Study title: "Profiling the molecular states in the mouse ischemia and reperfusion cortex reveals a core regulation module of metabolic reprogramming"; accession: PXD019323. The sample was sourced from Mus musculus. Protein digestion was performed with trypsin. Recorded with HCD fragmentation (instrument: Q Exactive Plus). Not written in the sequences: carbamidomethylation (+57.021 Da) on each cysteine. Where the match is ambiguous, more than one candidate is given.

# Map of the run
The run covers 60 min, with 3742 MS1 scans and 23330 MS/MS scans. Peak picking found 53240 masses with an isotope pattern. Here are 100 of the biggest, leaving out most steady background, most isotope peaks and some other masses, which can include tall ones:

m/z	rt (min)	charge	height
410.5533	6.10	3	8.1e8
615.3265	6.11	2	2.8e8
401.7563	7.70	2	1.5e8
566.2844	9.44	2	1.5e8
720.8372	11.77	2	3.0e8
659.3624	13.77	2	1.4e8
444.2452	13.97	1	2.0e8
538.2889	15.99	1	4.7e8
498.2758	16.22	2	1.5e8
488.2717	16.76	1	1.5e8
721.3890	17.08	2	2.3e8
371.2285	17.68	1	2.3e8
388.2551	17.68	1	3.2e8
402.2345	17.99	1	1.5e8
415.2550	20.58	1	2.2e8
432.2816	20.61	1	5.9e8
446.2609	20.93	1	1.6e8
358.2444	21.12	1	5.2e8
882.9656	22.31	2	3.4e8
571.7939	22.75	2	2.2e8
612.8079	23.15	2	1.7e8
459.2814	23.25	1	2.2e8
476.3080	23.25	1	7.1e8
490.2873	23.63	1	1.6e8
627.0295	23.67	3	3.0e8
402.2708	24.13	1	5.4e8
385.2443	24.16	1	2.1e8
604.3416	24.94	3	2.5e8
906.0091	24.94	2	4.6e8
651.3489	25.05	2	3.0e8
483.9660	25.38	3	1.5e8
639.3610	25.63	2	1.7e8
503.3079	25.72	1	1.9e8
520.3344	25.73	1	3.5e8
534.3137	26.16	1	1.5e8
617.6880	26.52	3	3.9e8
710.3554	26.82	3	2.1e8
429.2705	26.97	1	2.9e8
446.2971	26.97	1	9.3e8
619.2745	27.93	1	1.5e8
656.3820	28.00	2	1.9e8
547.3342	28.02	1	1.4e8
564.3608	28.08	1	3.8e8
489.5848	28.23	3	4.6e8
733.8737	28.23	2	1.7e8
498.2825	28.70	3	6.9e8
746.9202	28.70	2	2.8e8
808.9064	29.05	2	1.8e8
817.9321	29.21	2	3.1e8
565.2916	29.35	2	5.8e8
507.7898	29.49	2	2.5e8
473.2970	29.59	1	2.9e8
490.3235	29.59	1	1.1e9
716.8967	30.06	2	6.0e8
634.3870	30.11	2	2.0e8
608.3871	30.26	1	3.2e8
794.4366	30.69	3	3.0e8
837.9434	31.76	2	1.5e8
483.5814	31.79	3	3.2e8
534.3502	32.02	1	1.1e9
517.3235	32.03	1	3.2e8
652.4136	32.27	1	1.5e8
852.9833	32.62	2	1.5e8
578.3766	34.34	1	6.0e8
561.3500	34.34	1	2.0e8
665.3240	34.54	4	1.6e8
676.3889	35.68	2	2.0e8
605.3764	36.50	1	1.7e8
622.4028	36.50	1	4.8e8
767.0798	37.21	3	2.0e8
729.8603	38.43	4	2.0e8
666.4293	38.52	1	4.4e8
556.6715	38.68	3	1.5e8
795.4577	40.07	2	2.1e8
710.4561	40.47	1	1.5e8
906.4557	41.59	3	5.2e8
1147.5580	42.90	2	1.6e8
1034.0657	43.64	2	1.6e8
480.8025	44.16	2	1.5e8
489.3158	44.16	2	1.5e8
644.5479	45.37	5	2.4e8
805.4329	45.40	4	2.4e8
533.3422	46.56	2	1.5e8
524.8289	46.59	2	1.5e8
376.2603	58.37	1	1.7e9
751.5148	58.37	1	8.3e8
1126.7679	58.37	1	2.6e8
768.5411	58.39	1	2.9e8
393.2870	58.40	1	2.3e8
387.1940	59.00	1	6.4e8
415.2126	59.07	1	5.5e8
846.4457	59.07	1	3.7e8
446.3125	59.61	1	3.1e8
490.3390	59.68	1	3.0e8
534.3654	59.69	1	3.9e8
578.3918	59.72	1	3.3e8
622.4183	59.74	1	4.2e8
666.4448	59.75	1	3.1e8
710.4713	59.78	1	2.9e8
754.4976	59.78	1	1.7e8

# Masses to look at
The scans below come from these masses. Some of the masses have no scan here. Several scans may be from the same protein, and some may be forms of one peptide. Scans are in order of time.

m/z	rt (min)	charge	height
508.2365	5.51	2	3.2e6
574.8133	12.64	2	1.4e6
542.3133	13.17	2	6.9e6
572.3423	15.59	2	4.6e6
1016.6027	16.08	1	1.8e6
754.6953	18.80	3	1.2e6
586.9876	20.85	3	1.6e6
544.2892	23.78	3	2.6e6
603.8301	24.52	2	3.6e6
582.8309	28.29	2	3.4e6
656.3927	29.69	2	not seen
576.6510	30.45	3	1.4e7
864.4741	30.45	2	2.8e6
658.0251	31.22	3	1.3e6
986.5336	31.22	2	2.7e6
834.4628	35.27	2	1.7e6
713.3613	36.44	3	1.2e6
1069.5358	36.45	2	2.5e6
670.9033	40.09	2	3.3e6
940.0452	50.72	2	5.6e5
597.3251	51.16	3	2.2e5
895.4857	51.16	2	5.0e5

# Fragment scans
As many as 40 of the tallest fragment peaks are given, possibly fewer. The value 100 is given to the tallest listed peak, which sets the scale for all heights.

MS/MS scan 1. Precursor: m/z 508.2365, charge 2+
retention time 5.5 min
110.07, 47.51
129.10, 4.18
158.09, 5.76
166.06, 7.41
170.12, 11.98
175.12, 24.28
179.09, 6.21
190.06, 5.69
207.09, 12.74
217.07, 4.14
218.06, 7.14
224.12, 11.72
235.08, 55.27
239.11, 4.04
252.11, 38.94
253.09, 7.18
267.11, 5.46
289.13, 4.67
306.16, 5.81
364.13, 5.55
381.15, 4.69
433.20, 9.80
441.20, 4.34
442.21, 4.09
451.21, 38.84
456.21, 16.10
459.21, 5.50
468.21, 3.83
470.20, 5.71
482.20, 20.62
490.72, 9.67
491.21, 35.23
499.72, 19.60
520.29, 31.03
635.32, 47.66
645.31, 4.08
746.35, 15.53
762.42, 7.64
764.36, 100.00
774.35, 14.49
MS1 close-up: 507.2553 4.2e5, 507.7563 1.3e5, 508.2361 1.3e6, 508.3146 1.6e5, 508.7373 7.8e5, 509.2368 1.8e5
Call: NHEDK(+86.04)MR [90%]
From: EH domain-containing protein 3 (Ehd3, Q9QXY6)
Peak assignments:
y1 175.12
y2 306.16
y3 520.29
y4 635.32
y5 764.36
y6^2 451.21
b2 252.11
b3 381.15
y1-NH3 158.09
y2-NH3 289.13
y5-H2O 746.35
y6-H2O^2 442.21
b2-NH3 235.08
b3-NH3 364.13
a2 224.12
p-NH3^2 499.72
internal HE-CO 239.11
internal HE 267.11
internal EDK(+86.04)-H2O 441.20
internal EDK(+86.04) 459.21
imm H 110.07

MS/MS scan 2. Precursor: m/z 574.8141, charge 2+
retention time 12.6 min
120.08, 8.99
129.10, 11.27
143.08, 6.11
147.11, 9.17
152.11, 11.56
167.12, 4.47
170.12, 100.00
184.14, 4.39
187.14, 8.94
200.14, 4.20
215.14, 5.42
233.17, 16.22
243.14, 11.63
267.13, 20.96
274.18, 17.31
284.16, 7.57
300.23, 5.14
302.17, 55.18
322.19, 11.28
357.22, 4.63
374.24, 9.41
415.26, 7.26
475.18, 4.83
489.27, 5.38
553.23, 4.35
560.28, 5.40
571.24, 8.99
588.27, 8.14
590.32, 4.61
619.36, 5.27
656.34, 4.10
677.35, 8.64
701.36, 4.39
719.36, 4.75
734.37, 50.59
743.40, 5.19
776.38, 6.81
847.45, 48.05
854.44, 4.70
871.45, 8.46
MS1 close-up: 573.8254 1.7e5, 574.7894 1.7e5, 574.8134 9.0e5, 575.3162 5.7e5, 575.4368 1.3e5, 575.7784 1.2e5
Call: SK(+86.04)IGSTDNIK [90%]
From: Microtubule-associated protein 2 (Map2, P20357)
Peak assignments:
y1 147.11
y3 374.24
y4 489.27
y5 590.32
y6 677.35
y7 734.37
y8 847.45
b2 302.17
b3 415.26
y1-H2O 129.10
y3-NH3 357.22
b2-H2O 284.16
a2 274.18

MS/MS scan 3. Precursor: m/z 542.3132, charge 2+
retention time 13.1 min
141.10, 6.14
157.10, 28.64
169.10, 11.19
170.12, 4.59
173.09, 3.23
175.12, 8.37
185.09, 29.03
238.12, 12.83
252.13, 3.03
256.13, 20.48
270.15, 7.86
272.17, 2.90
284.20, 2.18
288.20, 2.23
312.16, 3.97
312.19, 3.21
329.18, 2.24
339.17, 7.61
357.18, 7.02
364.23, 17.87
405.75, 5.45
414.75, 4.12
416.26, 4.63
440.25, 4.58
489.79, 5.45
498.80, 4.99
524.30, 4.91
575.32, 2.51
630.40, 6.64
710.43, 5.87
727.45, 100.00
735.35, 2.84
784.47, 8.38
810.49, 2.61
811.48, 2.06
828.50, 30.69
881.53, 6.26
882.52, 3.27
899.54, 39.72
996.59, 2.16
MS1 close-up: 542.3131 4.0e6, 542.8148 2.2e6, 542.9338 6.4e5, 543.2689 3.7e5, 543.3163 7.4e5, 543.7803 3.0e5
Call: SPATPK(+86.04)QLR [90%]
From: Microtubule-associated protein 2 (Map2, P20357)
Peak assignments:
y1 175.12
y2 288.20
y3 416.26
y4 630.40
y5 727.45
y5^2 364.23
y6 828.50
y6^2 414.75
y7 899.54
y8 996.59
y8^2 498.80
b2 185.09
b3 256.13
b4 357.18
y5-NH3 710.43
y6-H2O 810.49
y6-NH3 811.48
y6-H2O^2 405.75
y7-H2O 881.53
y8-H2O^2 489.79
b3-H2O 238.12
b4-H2O 339.17
a2 157.10
a4 329.18
internal PA-CO 141.10
internal PA 169.10
internal AT 173.09
internal PAT-H2O 252.13
internal PAT 270.15
internal PK(+86.04)-CO 284.20
internal PK(+86.04) 312.19
internal PK(+86.04)Q 440.25

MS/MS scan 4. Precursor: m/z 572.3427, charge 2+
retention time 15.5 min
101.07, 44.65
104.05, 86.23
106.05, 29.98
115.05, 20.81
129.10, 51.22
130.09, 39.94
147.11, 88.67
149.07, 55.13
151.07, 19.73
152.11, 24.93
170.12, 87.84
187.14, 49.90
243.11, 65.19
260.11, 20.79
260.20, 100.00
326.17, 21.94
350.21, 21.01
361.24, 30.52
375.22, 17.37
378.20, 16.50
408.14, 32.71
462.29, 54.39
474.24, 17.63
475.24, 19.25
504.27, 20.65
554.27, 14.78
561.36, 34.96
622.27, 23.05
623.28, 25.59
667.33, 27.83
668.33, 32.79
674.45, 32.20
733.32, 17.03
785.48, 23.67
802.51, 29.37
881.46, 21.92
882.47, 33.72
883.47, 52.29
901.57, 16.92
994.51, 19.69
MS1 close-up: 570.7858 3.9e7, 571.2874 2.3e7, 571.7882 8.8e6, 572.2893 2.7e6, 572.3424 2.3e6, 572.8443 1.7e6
Call: GGQVQIVTK(+86.04)K [90%]
From: Microtubule-associated protein 2 (Map2, P20357)
Peak assignments:
y1 147.11
y2 361.24
y3 462.29
y4 561.36
y5 674.45
y6 802.51
y7 901.57
b2 115.05
b3 243.11
y1-H2O 129.10
y1-NH3 130.09
y6-NH3 785.48
imm Q 101.07

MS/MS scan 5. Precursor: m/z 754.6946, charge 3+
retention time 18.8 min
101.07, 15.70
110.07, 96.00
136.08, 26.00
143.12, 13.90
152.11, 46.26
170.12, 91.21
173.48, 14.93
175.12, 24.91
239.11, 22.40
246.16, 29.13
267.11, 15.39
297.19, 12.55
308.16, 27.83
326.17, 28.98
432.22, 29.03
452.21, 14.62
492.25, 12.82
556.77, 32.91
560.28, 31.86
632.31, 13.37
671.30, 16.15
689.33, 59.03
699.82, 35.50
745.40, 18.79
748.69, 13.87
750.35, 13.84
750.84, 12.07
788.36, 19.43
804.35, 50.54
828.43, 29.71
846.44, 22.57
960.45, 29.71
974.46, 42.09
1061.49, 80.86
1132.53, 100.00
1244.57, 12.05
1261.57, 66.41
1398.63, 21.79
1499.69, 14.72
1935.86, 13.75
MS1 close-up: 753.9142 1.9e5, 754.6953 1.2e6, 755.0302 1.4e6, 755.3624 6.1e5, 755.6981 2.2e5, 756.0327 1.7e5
Call: QK(+86.04)GSYLTHEASGLDEQGEAR [90%]
From: Cell adhesion molecule 4 (Cadm4, Q8R464)
Peak assignments:
y1 175.12
y2 246.16
y4 432.22
y5 560.28
y6 689.33
y7 804.35
y9 974.46
y10 1061.49
y11 1132.53
y12 1261.57
y13 1398.63
y13^2 699.82
y14 1499.69
y14^2 750.35
y18^2 960.45
b2-NH3 326.17
b5-H2O 632.31
b6-H2O 745.40
b7-H2O 846.44
b8-H2O^2 492.25
b9-H2O^2 556.77
a1 101.07
p-H2O^3 748.69
internal TH 239.11
internal HE 267.11
imm H 110.07
imm Y 136.08

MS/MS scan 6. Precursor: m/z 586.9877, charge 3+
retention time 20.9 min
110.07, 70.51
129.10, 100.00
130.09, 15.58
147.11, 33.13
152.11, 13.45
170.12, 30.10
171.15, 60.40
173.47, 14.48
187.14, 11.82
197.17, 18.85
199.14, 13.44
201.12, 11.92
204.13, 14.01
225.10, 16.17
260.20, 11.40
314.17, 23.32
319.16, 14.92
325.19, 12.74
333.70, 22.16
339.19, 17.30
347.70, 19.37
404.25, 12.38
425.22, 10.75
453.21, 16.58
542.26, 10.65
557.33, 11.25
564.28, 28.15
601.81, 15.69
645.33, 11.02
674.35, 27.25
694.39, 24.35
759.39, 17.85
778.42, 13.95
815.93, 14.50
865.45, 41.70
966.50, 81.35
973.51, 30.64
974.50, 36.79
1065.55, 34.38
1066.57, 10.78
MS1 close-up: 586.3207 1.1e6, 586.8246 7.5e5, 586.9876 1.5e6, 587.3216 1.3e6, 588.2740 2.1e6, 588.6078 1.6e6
Call: KIDLSHVTSK(+86.04)CGSLK [90%]
From: Microtubule-associated protein 2 (Map2, P20357)
Peak assignments:
y1 147.11
y2 260.20
y4 404.25
y5 564.28
y6 778.42
y7 865.45
y8 966.50
y10^2 601.81
y11^2 645.33
y13^2 759.39
y14^2 815.93
b5 557.33
b6 694.39
b6^2 347.70
y1-H2O 129.10
y1-NH3 130.09
b6-NH3^2 339.19
internal LS 201.12
internal SH 225.10
internal SHVT 425.22
internal DLSH 453.21
imm H 110.07

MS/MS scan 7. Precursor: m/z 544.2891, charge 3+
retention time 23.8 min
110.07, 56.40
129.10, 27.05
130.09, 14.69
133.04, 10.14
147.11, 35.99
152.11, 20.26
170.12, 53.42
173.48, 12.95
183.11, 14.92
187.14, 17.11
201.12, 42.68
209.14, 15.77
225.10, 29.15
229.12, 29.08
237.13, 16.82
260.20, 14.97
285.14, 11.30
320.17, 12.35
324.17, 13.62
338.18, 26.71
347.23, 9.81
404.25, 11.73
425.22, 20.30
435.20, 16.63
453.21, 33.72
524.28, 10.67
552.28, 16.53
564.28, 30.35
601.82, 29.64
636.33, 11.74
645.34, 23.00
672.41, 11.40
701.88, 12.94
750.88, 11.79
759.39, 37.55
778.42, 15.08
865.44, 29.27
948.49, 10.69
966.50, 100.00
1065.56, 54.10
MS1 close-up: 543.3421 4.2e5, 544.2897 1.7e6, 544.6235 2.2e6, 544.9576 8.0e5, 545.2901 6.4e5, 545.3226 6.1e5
Compared with scan 6, the neutral mass is about 128.10 Da lighter. The peaks in common include scan 6's y4, y5, y6, y7, y8, y10^2, y11^2 and y13^2.
Call: IDLSHVTSK(+86.04)CGSLK [90%]
From: Microtubule-associated protein 2 (Map2, P20357)
Peak assignments:
y1 147.11
y2 260.20
y3 347.23
y4 404.25
y5 564.28
y6 778.42
y7 865.44
y8 966.50
y9 1065.56
y10^2 601.82
y11^2 645.34
y12^2 701.88
y13^2 759.39
b2 229.12
y1-H2O 129.10
y1-NH3 130.09
y8-H2O 948.49
y9-H2O^2 524.28
y11-H2O^2 636.33
y13-NH3^2 750.88
a2 201.12
internal HV-CO 209.14
internal SH 225.10
internal HV 237.13
internal LSH-H2O 320.17
internal SHV 324.17
internal LSH 338.18
internal SHVT 425.22
internal DLSH 453.21
imm H 110.07
imm C(cam) 133.04

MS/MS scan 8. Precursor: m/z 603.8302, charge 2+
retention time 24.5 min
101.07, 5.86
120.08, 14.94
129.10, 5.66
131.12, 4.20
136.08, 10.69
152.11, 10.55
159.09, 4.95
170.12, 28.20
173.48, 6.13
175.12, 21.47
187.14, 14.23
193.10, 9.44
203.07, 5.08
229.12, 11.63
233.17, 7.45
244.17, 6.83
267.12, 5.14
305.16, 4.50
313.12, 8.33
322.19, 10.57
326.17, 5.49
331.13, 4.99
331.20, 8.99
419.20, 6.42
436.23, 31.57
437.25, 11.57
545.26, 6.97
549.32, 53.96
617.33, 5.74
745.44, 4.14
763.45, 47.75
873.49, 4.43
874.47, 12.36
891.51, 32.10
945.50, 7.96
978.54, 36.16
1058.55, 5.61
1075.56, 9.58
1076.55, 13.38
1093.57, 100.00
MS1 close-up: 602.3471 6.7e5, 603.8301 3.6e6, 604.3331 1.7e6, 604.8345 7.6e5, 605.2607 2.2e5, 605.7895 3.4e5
Call: IDSQK(+86.04)LNFR [90%]
From: Microtubule-associated protein 2 (Map2, P20357)
Peak assignments:
y1 175.12
y2 322.19
y3 436.23
y4 549.32
y5 763.45
y6 891.51
y7 978.54
y8 1093.57
b2 229.12
y2-NH3 305.16
y3-NH3 419.20
y8-H2O 1075.56
y8-NH3 1076.55
internal DS 203.07
internal DSQ-H2O 313.12
internal DSQ 331.13
internal DSQK(+86.04) 545.26
imm Q 101.07
imm F 120.08

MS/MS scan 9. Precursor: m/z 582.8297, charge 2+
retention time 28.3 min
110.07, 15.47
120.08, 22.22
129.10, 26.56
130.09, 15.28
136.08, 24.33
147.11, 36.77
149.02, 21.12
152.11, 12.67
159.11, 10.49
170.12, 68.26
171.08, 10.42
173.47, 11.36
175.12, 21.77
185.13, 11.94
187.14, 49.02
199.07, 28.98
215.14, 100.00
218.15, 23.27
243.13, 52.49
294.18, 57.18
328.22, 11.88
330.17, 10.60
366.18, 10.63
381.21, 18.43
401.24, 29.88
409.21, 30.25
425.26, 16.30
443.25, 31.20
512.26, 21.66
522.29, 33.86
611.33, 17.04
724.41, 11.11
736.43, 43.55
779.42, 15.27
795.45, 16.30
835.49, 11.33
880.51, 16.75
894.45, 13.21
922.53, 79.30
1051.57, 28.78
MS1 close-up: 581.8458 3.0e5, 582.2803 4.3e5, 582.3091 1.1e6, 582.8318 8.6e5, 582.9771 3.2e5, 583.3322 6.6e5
Call: IESVK(+86.04)LDFK [90%]
From: Microtubule-associated protein 2 (Map2, P20357)
Peak assignments:
y1 147.11
y2 294.18
y3 409.21
y4 522.29
y5 736.43
y6 835.49
y7 922.53
y8 1051.57
b2 243.13
b3 330.17
y1-H2O 129.10
y1-NH3 130.09
a2 215.14
internal K(+86.04)L 328.22
internal SVK(+86.04) 401.24
internal K(+86.04)LD 443.25
imm F 120.08

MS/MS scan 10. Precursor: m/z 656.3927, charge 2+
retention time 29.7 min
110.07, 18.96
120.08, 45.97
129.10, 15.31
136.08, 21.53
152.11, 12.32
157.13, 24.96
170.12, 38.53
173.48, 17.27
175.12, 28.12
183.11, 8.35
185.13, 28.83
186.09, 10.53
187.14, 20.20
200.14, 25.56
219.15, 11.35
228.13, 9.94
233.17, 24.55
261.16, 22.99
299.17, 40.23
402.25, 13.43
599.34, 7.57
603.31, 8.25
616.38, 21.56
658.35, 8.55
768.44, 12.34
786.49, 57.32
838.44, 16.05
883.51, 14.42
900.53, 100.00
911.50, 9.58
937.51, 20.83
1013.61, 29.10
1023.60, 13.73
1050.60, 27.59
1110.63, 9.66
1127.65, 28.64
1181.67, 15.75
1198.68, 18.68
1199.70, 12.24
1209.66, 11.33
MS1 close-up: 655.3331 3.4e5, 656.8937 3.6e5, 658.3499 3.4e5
Call: IANLNGLK(+86.04)NLR [90%]
From: Dynein axonemal light chain 1 (Dnal1, Q05A62)
Peak assignments:
y1 175.12
y3 402.25
y4 616.38
y6 786.49
y7 900.53
y8 1013.61
y9 1127.65
b2 185.13
b3 299.17
y7-NH3 883.51
y9-NH3 1110.63
y10-NH3 1181.67
a2 157.13
internal AN 186.09
internal NL-CO 200.14
internal NL 228.13

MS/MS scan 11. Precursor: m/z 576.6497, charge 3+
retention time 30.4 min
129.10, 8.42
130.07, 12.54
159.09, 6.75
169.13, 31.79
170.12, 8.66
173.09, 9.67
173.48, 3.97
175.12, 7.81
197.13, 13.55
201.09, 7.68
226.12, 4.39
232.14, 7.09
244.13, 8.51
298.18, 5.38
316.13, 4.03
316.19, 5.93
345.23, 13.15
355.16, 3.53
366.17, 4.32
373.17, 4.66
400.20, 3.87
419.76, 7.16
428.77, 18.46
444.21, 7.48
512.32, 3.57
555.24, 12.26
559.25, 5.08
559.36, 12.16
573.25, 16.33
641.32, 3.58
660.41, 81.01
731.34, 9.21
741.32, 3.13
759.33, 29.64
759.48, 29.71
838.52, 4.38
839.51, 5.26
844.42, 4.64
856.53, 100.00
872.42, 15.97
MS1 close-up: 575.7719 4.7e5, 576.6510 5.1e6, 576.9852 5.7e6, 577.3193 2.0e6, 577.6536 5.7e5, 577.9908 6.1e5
Call: AEDKEWIPVTK(+86.04)LGR [90%]
From: Small ribosomal subunit protein uS5 (Rps2, P25444)
Peak assignments:
y1 175.12
y2 232.14
y3 345.23
y4 559.36
y5 660.41
y6 759.48
y7 856.53
y7^2 428.77
b2 201.09
b4 444.21
b5 573.25
b6 759.33
b7 872.42
y7-H2O 838.52
y7-NH3 839.51
y7-H2O^2 419.76
b5-H2O 555.24
b6-H2O 741.32
a2 173.09
a6 731.34
a7 844.42
internal PV-CO 169.13
internal PV 197.13
internal DK 244.13
internal PVT 298.18
internal TK(+86.04) 316.19
internal EDK-H2O 355.16
internal EDK 373.17
internal DKEW 559.25
imm W 159.09

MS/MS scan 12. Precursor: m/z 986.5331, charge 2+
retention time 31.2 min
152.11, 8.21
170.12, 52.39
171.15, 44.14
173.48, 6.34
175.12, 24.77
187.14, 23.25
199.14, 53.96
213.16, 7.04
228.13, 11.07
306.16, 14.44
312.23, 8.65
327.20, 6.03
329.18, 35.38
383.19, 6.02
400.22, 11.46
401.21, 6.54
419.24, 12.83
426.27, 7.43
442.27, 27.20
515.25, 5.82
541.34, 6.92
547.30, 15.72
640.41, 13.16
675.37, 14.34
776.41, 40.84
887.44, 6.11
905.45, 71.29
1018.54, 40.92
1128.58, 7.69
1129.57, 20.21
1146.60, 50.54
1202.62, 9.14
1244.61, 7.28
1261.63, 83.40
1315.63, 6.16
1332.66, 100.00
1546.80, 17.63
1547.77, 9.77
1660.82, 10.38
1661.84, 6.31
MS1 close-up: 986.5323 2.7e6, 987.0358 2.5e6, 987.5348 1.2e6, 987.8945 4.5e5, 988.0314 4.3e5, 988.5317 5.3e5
Call: VVLNK(+86.04)ADQIETQQLMR [90%]
From: EH domain-containing protein 3 (Ehd3, Q9QXY6) (or a close relative)
Peak assignments:
y1 175.12
y2 306.16
y3 419.24
y4 547.30
y5 675.37
y6 776.41
y7 905.45
y8 1018.54
y9 1146.60
y10 1261.63
y11 1332.66
y12 1546.80
b2 199.14
b3 312.23
b4 426.27
b5 640.41
y7-H2O 887.44
y9-H2O 1128.58
y9-NH3 1129.57
y10-NH3 1244.61
y11-NH3 1315.63
a2 171.15
internal VL 213.16
internal LN 228.13
internal VLN 327.20
internal NK(+86.04) 329.18
internal NK(+86.04)A 400.22
internal K(+86.04)AD 401.21
internal LNK(+86.04) 442.27
internal NK(+86.04)AD 515.25
internal VLNK(+86.04) 541.34

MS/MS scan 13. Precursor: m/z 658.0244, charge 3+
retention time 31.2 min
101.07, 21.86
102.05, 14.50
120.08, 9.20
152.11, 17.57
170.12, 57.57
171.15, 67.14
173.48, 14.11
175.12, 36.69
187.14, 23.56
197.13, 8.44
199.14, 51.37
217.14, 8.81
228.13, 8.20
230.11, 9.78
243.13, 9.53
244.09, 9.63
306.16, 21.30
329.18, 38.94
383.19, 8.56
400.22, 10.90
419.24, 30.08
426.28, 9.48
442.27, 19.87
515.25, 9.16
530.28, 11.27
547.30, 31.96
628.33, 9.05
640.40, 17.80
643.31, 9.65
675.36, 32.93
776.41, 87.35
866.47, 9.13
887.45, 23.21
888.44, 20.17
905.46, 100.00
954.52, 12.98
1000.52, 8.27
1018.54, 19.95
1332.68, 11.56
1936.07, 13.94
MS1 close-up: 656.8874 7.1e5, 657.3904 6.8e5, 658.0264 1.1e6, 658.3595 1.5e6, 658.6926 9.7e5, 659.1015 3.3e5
Same neutral mass as scan 12, in a different charge state and at about the same time. Shared peaks include scan 12's y2, y3, y4, y5, y6, y7, y8 and y11.
Call: VVLNK(+86.04)ADQIETQQLMR [90%]
From: EH domain-containing protein 3 (Ehd3, Q9QXY6) (or a close relative)
Peak assignments:
y1 175.12
y2 306.16
y3 419.24
y4 547.30
y5 675.36
y6 776.41
y7 905.46
y8 1018.54
y11 1332.68
y14^2 887.45
b2 199.14
b4 426.28
b5 640.40
b8 954.52
y4-NH3 530.28
y8-H2O 1000.52
a2 171.15
internal LN 228.13
internal TQ 230.11
internal IE 243.13
internal DQ 244.09
internal NK(+86.04) 329.18
internal NK(+86.04)A 400.22
internal LNK(+86.04) 442.27
internal NK(+86.04)AD 515.25
imm Q 101.07
imm E 102.05

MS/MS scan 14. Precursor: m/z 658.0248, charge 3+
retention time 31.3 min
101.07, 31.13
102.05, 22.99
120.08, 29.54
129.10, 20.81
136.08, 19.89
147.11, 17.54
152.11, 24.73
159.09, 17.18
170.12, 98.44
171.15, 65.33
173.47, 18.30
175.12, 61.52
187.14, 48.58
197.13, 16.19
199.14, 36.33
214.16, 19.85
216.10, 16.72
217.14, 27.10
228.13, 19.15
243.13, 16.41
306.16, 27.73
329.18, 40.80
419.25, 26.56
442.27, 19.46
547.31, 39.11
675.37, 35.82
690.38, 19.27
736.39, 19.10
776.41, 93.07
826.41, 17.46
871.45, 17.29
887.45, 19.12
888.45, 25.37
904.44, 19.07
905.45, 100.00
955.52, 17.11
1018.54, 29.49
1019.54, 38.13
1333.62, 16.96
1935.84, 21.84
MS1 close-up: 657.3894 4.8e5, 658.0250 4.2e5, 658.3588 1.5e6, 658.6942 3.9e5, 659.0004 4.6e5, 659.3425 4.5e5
Same neutral mass as scan 12, in a different charge state and at about the same time. Recurring here: scan 12's y1, y2, y3, y4, y5, y6, y7 and y8.
Call: VVLNK(+86.04)ADQIETQQLMR [85%]
From: EH domain-containing protein 3 (Ehd3, Q9QXY6) (or a close relative)
Peak assignments:
y1 175.12
y2 306.16
y3 419.25
y4 547.31
y5 675.37
y6 776.41
y7 905.45
y8 1018.54
y14^2 887.45
b2 199.14
a2 171.15
internal LN 228.13
internal IE 243.13
internal NK(+86.04) 329.18
internal LNK(+86.04) 442.27
imm Q 101.07
imm E 102.05

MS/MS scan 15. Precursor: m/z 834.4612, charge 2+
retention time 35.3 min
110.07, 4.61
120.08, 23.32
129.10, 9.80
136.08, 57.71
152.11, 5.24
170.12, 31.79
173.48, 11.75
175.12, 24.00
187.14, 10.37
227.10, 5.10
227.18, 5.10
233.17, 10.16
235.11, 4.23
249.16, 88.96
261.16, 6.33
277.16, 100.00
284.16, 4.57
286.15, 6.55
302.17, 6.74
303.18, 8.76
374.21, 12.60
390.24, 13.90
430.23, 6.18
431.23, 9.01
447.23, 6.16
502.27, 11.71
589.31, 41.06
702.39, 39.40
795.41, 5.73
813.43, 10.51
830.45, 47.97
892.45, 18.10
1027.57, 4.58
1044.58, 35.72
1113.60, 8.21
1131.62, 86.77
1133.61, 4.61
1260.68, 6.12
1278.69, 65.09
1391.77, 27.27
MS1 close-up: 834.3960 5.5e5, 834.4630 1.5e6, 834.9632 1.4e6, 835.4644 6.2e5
Call: YLLFSK(+86.04)QLSQAQR [90%]
From: Tetratricopeptide repeat protein 19, mitochondrial (Ttc19, Q8CC21)
Peak assignments:
y1 175.12
y2 303.18
y3 374.21
y4 502.27
y5 589.31
y6 702.39
y7 830.45
y8 1044.58
y9 1131.62
y10 1278.69
y11 1391.77
b2 277.16
b3 390.24
y2-NH3 286.15
y9-H2O 1113.60
y10-H2O 1260.68
a2 249.16
internal LL 227.18
internal LF-CO 233.17
internal FS 235.11
internal LF 261.16
internal SK(+86.04)-H2O 284.16
internal SK(+86.04) 302.17
internal SK(+86.04)Q 430.23
imm F 120.08
imm Y 136.08

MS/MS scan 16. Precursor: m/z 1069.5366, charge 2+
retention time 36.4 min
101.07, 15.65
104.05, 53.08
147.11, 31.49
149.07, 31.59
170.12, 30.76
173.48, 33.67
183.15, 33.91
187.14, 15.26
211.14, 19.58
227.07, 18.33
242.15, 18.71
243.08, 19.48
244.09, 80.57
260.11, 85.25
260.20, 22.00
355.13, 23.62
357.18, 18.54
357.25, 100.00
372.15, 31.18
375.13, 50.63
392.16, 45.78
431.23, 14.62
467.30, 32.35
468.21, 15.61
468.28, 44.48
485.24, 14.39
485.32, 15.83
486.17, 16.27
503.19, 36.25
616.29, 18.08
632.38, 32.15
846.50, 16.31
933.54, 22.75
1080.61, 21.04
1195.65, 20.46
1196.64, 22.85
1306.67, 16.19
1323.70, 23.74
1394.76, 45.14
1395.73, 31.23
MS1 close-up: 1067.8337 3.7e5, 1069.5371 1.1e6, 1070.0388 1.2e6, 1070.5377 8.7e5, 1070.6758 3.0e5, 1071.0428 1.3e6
Call: MQDQLQAQDFSK(+86.04)FQPLK [90%]
From: EH domain-containing protein 3 (Ehd3, Q9QXY6)
Peak assignments:
y1 147.11
y2 260.20
y3 357.25
y4 485.32
y5 632.38
y6 846.50
y7 933.54
y8 1080.61
y9 1195.65
y10 1323.70
b2 260.11
b3 375.13
b4 503.19
b5 616.29
y4-H2O 467.30
y4-NH3 468.28
y10-NH3 1306.67
b2-NH3 243.08
b4-NH3 486.17
internal PL-CO 183.15
internal PL 211.14
internal QL 242.15
internal QD 244.09
internal DQL 357.18
internal QDQ 372.15
internal QDQL 485.24
imm Q 101.07
imm M 104.05

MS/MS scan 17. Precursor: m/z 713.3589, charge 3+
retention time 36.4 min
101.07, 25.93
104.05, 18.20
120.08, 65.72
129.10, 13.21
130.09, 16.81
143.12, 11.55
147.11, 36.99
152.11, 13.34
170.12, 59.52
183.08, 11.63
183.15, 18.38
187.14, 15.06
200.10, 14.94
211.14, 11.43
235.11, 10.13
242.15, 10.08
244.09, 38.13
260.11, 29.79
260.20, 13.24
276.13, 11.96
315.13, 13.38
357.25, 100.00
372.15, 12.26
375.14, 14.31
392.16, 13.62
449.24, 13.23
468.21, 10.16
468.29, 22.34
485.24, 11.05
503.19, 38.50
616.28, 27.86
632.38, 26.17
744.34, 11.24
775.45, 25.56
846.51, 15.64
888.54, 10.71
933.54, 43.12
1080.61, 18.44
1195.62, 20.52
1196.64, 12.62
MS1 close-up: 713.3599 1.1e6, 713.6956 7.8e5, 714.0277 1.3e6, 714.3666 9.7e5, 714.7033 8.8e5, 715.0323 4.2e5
Same neutral mass as scan 16, at another charge and at about the same time. The peaks in common include that scan's b5, y1, y2, y3, y5, y6, y7 and y8.
Call: MQDQLQAQDFSK(+86.04)FQPLK [90%]
From: EH domain-containing protein 3 (Ehd3, Q9QXY6)
Peak assignments:
y1 147.11
y2 260.20
y3 357.25
y5 632.38
y6 846.51
y7 933.54
y8 1080.61
b2 260.11
b3 375.14
b4 503.19
b5 616.28
b6 744.34
y1-H2O 129.10
y1-NH3 130.09
y4-NH3 468.29
internal PL-CO 183.15
internal QA 200.10
internal PL 211.14
internal FS 235.11
internal QL 242.15
internal QD 244.09
internal FQ 276.13
internal AQD 315.13
internal QDQ 372.15
internal FSK(+86.04) 449.24
internal QDQL 485.24
imm Q 101.07
imm M 104.05
imm F 120.08

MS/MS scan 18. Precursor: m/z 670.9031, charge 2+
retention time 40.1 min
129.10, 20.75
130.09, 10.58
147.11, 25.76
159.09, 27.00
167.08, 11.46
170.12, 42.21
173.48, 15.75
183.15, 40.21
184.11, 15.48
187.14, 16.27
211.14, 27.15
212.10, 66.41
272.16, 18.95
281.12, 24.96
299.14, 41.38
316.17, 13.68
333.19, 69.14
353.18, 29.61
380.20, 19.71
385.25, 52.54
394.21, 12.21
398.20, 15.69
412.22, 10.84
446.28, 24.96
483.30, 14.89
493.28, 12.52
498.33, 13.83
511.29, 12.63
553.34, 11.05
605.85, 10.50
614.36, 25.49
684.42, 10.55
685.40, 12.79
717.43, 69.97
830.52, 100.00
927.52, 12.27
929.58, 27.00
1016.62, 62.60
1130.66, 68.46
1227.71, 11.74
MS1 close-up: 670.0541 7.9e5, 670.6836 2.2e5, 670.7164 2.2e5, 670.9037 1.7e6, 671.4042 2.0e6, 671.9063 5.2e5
Call: LPNSVLGK(+86.04)IWK [90%]
From: EH domain-containing protein 3 (Ehd3, Q9QXY6) (or a close relative)
Peak assignments:
y1 147.11
y2 333.19
y3 446.28
y5 717.43
y6 830.52
y7 929.58
y8 1016.62
y9 1130.66
y10 1227.71
y10^2 614.36
b2 211.14
b4 412.22
b5 511.29
y1-H2O 129.10
y1-NH3 130.09
y2-NH3 316.17
y10-NH3^2 605.85
b4-H2O 394.21
b5-H2O 493.28
a2 183.15
a5 483.30
internal PN-CO 184.11
internal PN 212.10
internal GK(+86.04) 272.16
internal PNS-H2O 281.12
internal PNS 299.14
internal LGK(+86.04) 385.25
internal PNSV 398.20
internal LGK(+86.04)I 498.33
imm W 159.09

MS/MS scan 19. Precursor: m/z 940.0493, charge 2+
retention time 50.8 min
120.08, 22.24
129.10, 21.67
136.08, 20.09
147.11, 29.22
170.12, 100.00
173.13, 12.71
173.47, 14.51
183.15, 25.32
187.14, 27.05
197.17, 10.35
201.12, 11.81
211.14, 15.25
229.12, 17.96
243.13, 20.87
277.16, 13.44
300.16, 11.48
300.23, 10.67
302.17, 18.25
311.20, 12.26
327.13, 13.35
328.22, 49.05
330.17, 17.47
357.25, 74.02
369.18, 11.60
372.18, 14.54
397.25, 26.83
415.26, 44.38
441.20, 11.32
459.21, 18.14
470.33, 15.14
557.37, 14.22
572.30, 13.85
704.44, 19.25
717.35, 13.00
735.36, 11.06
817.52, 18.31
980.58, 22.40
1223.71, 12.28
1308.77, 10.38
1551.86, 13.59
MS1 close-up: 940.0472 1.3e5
Call: IK(+86.04)SLEEIYLFSLPIK [90%]
From: Small ribosomal subunit protein uS5 (Rps2, P25444)
Peak assignments:
y1 147.11
y3 357.25
y4 470.33
y5 557.37
y6 704.44
y7 817.52
y8 980.58
y13 1551.86
b2 328.22
b3 415.26
y1-H2O 129.10
b2-NH3 311.20
b3-H2O 397.25
a2 300.23
internal SL-CO 173.13
internal LP-CO 183.15
internal SL 201.12
internal LP 211.14
internal LE 243.13
internal IY 277.16
internal K(+86.04)S 302.17
internal SLE 330.17
internal LEE 372.18
imm F 120.08
imm Y 136.08

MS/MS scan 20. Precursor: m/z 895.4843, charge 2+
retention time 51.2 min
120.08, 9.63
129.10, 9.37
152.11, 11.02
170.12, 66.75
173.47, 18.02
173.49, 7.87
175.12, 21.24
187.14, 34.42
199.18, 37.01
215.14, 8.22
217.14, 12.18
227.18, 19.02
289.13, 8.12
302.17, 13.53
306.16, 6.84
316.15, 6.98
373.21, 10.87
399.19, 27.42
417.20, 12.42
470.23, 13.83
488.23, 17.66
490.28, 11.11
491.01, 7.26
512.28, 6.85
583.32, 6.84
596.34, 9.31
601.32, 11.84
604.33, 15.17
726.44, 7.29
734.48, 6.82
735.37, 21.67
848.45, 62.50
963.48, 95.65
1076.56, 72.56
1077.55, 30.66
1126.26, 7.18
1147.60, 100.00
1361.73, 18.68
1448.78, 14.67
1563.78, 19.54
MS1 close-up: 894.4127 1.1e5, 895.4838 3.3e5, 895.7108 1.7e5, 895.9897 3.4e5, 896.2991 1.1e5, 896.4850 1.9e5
Call: ILDSK(+86.04)AIDLMNALMR [90%]
From: Spermatid perinuclear RNA-binding protein (Strbp, Q91WM1)
Peak assignments:
y1 175.12
y2 306.16
y4 490.28
y5 604.33
y6 735.37
y7 848.45
y8 963.48
y9 1076.56
y10 1147.60
y11 1361.73
y12 1448.78
y13 1563.78
b2 227.18
y2-NH3 289.13
a2 199.18
internal SK(+86.04) 302.17
internal LDS 316.15
internal SK(+86.04)A 373.21
internal DSK(+86.04)-H2O 399.19
internal DSK(+86.04) 417.20
internal DSK(+86.04)A 488.23

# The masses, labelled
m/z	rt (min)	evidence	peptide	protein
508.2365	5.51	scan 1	NHEDK(+86.04)MR	Ehd3
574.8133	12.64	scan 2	SK(+86.04)IGSTDNIK	Map2
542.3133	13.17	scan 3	SPATPK(+86.04)QLR	Map2
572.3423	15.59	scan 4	GGQVQIVTK(+86.04)K	Map2
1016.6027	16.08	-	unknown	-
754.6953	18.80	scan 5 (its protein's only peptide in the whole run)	QK(+86.04)GSYLTHEASGLDEQGEAR	Cadm4 (rests on one peptide)
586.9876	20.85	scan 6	KIDLSHVTSK(+86.04)CGSLK	Map2
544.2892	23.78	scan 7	IDLSHVTSK(+86.04)CGSLK	Map2
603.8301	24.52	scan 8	IDSQK(+86.04)LNFR	Map2
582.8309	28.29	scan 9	IESVK(+86.04)LDFK	Map2
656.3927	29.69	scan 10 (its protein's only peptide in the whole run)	IANLNGLK(+86.04)NLR	Dnal1 (rests on one peptide)
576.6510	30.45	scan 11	AEDKEWIPVTK(+86.04)LGR	Rps2
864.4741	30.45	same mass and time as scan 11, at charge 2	AEDKEWIPVTK(+86.04)LGR	Rps2
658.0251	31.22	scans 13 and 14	VVLNK(+86.04)ADQIETQQLMR	Ehd3 (or a close relative)
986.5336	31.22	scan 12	VVLNK(+86.04)ADQIETQQLMR	Ehd3 (or a close relative)
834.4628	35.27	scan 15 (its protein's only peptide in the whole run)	YLLFSK(+86.04)QLSQAQR	Ttc19 (rests on one peptide)
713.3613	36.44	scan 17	MQDQLQAQDFSK(+86.04)FQPLK	Ehd3
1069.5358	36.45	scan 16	MQDQLQAQDFSK(+86.04)FQPLK	Ehd3
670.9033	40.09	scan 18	LPNSVLGK(+86.04)IWK	Ehd3 (or a close relative)
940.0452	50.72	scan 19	IK(+86.04)SLEEIYLFSLPIK	Rps2
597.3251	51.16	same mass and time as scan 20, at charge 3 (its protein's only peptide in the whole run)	ILDSK(+86.04)AIDLMNALMR	Strbp (rests on one peptide)
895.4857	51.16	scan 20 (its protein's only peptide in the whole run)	ILDSK(+86.04)AIDLMNALMR	Strbp (rests on one peptide)

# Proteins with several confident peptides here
- Scans 1, 12, 13, 14, 16, 17 and 18: 4 peptides of EH domain-containing protein 3 (Ehd3, Q9QXY6). These scans cover residues 209-231, 359-375 and 476-486 of its 535 residues. 2 of the peptides could also come from a close relative.
- Scans 2, 3, 4, 6, 7, 8 and 9: 7 peptides of Microtubule-associated protein 2 (Map2, P20357). These scans cover residues 1654-1662, 1676-1685, 1690-1713, 1726-1734 and 1758-1766 of its 1828 residues.
- Scans 11 and 19: 2 peptides of Small ribosomal subunit protein uS5 (Rps2, P25444). These scans cover residues 55-68 and 75-89 of its 293 residues.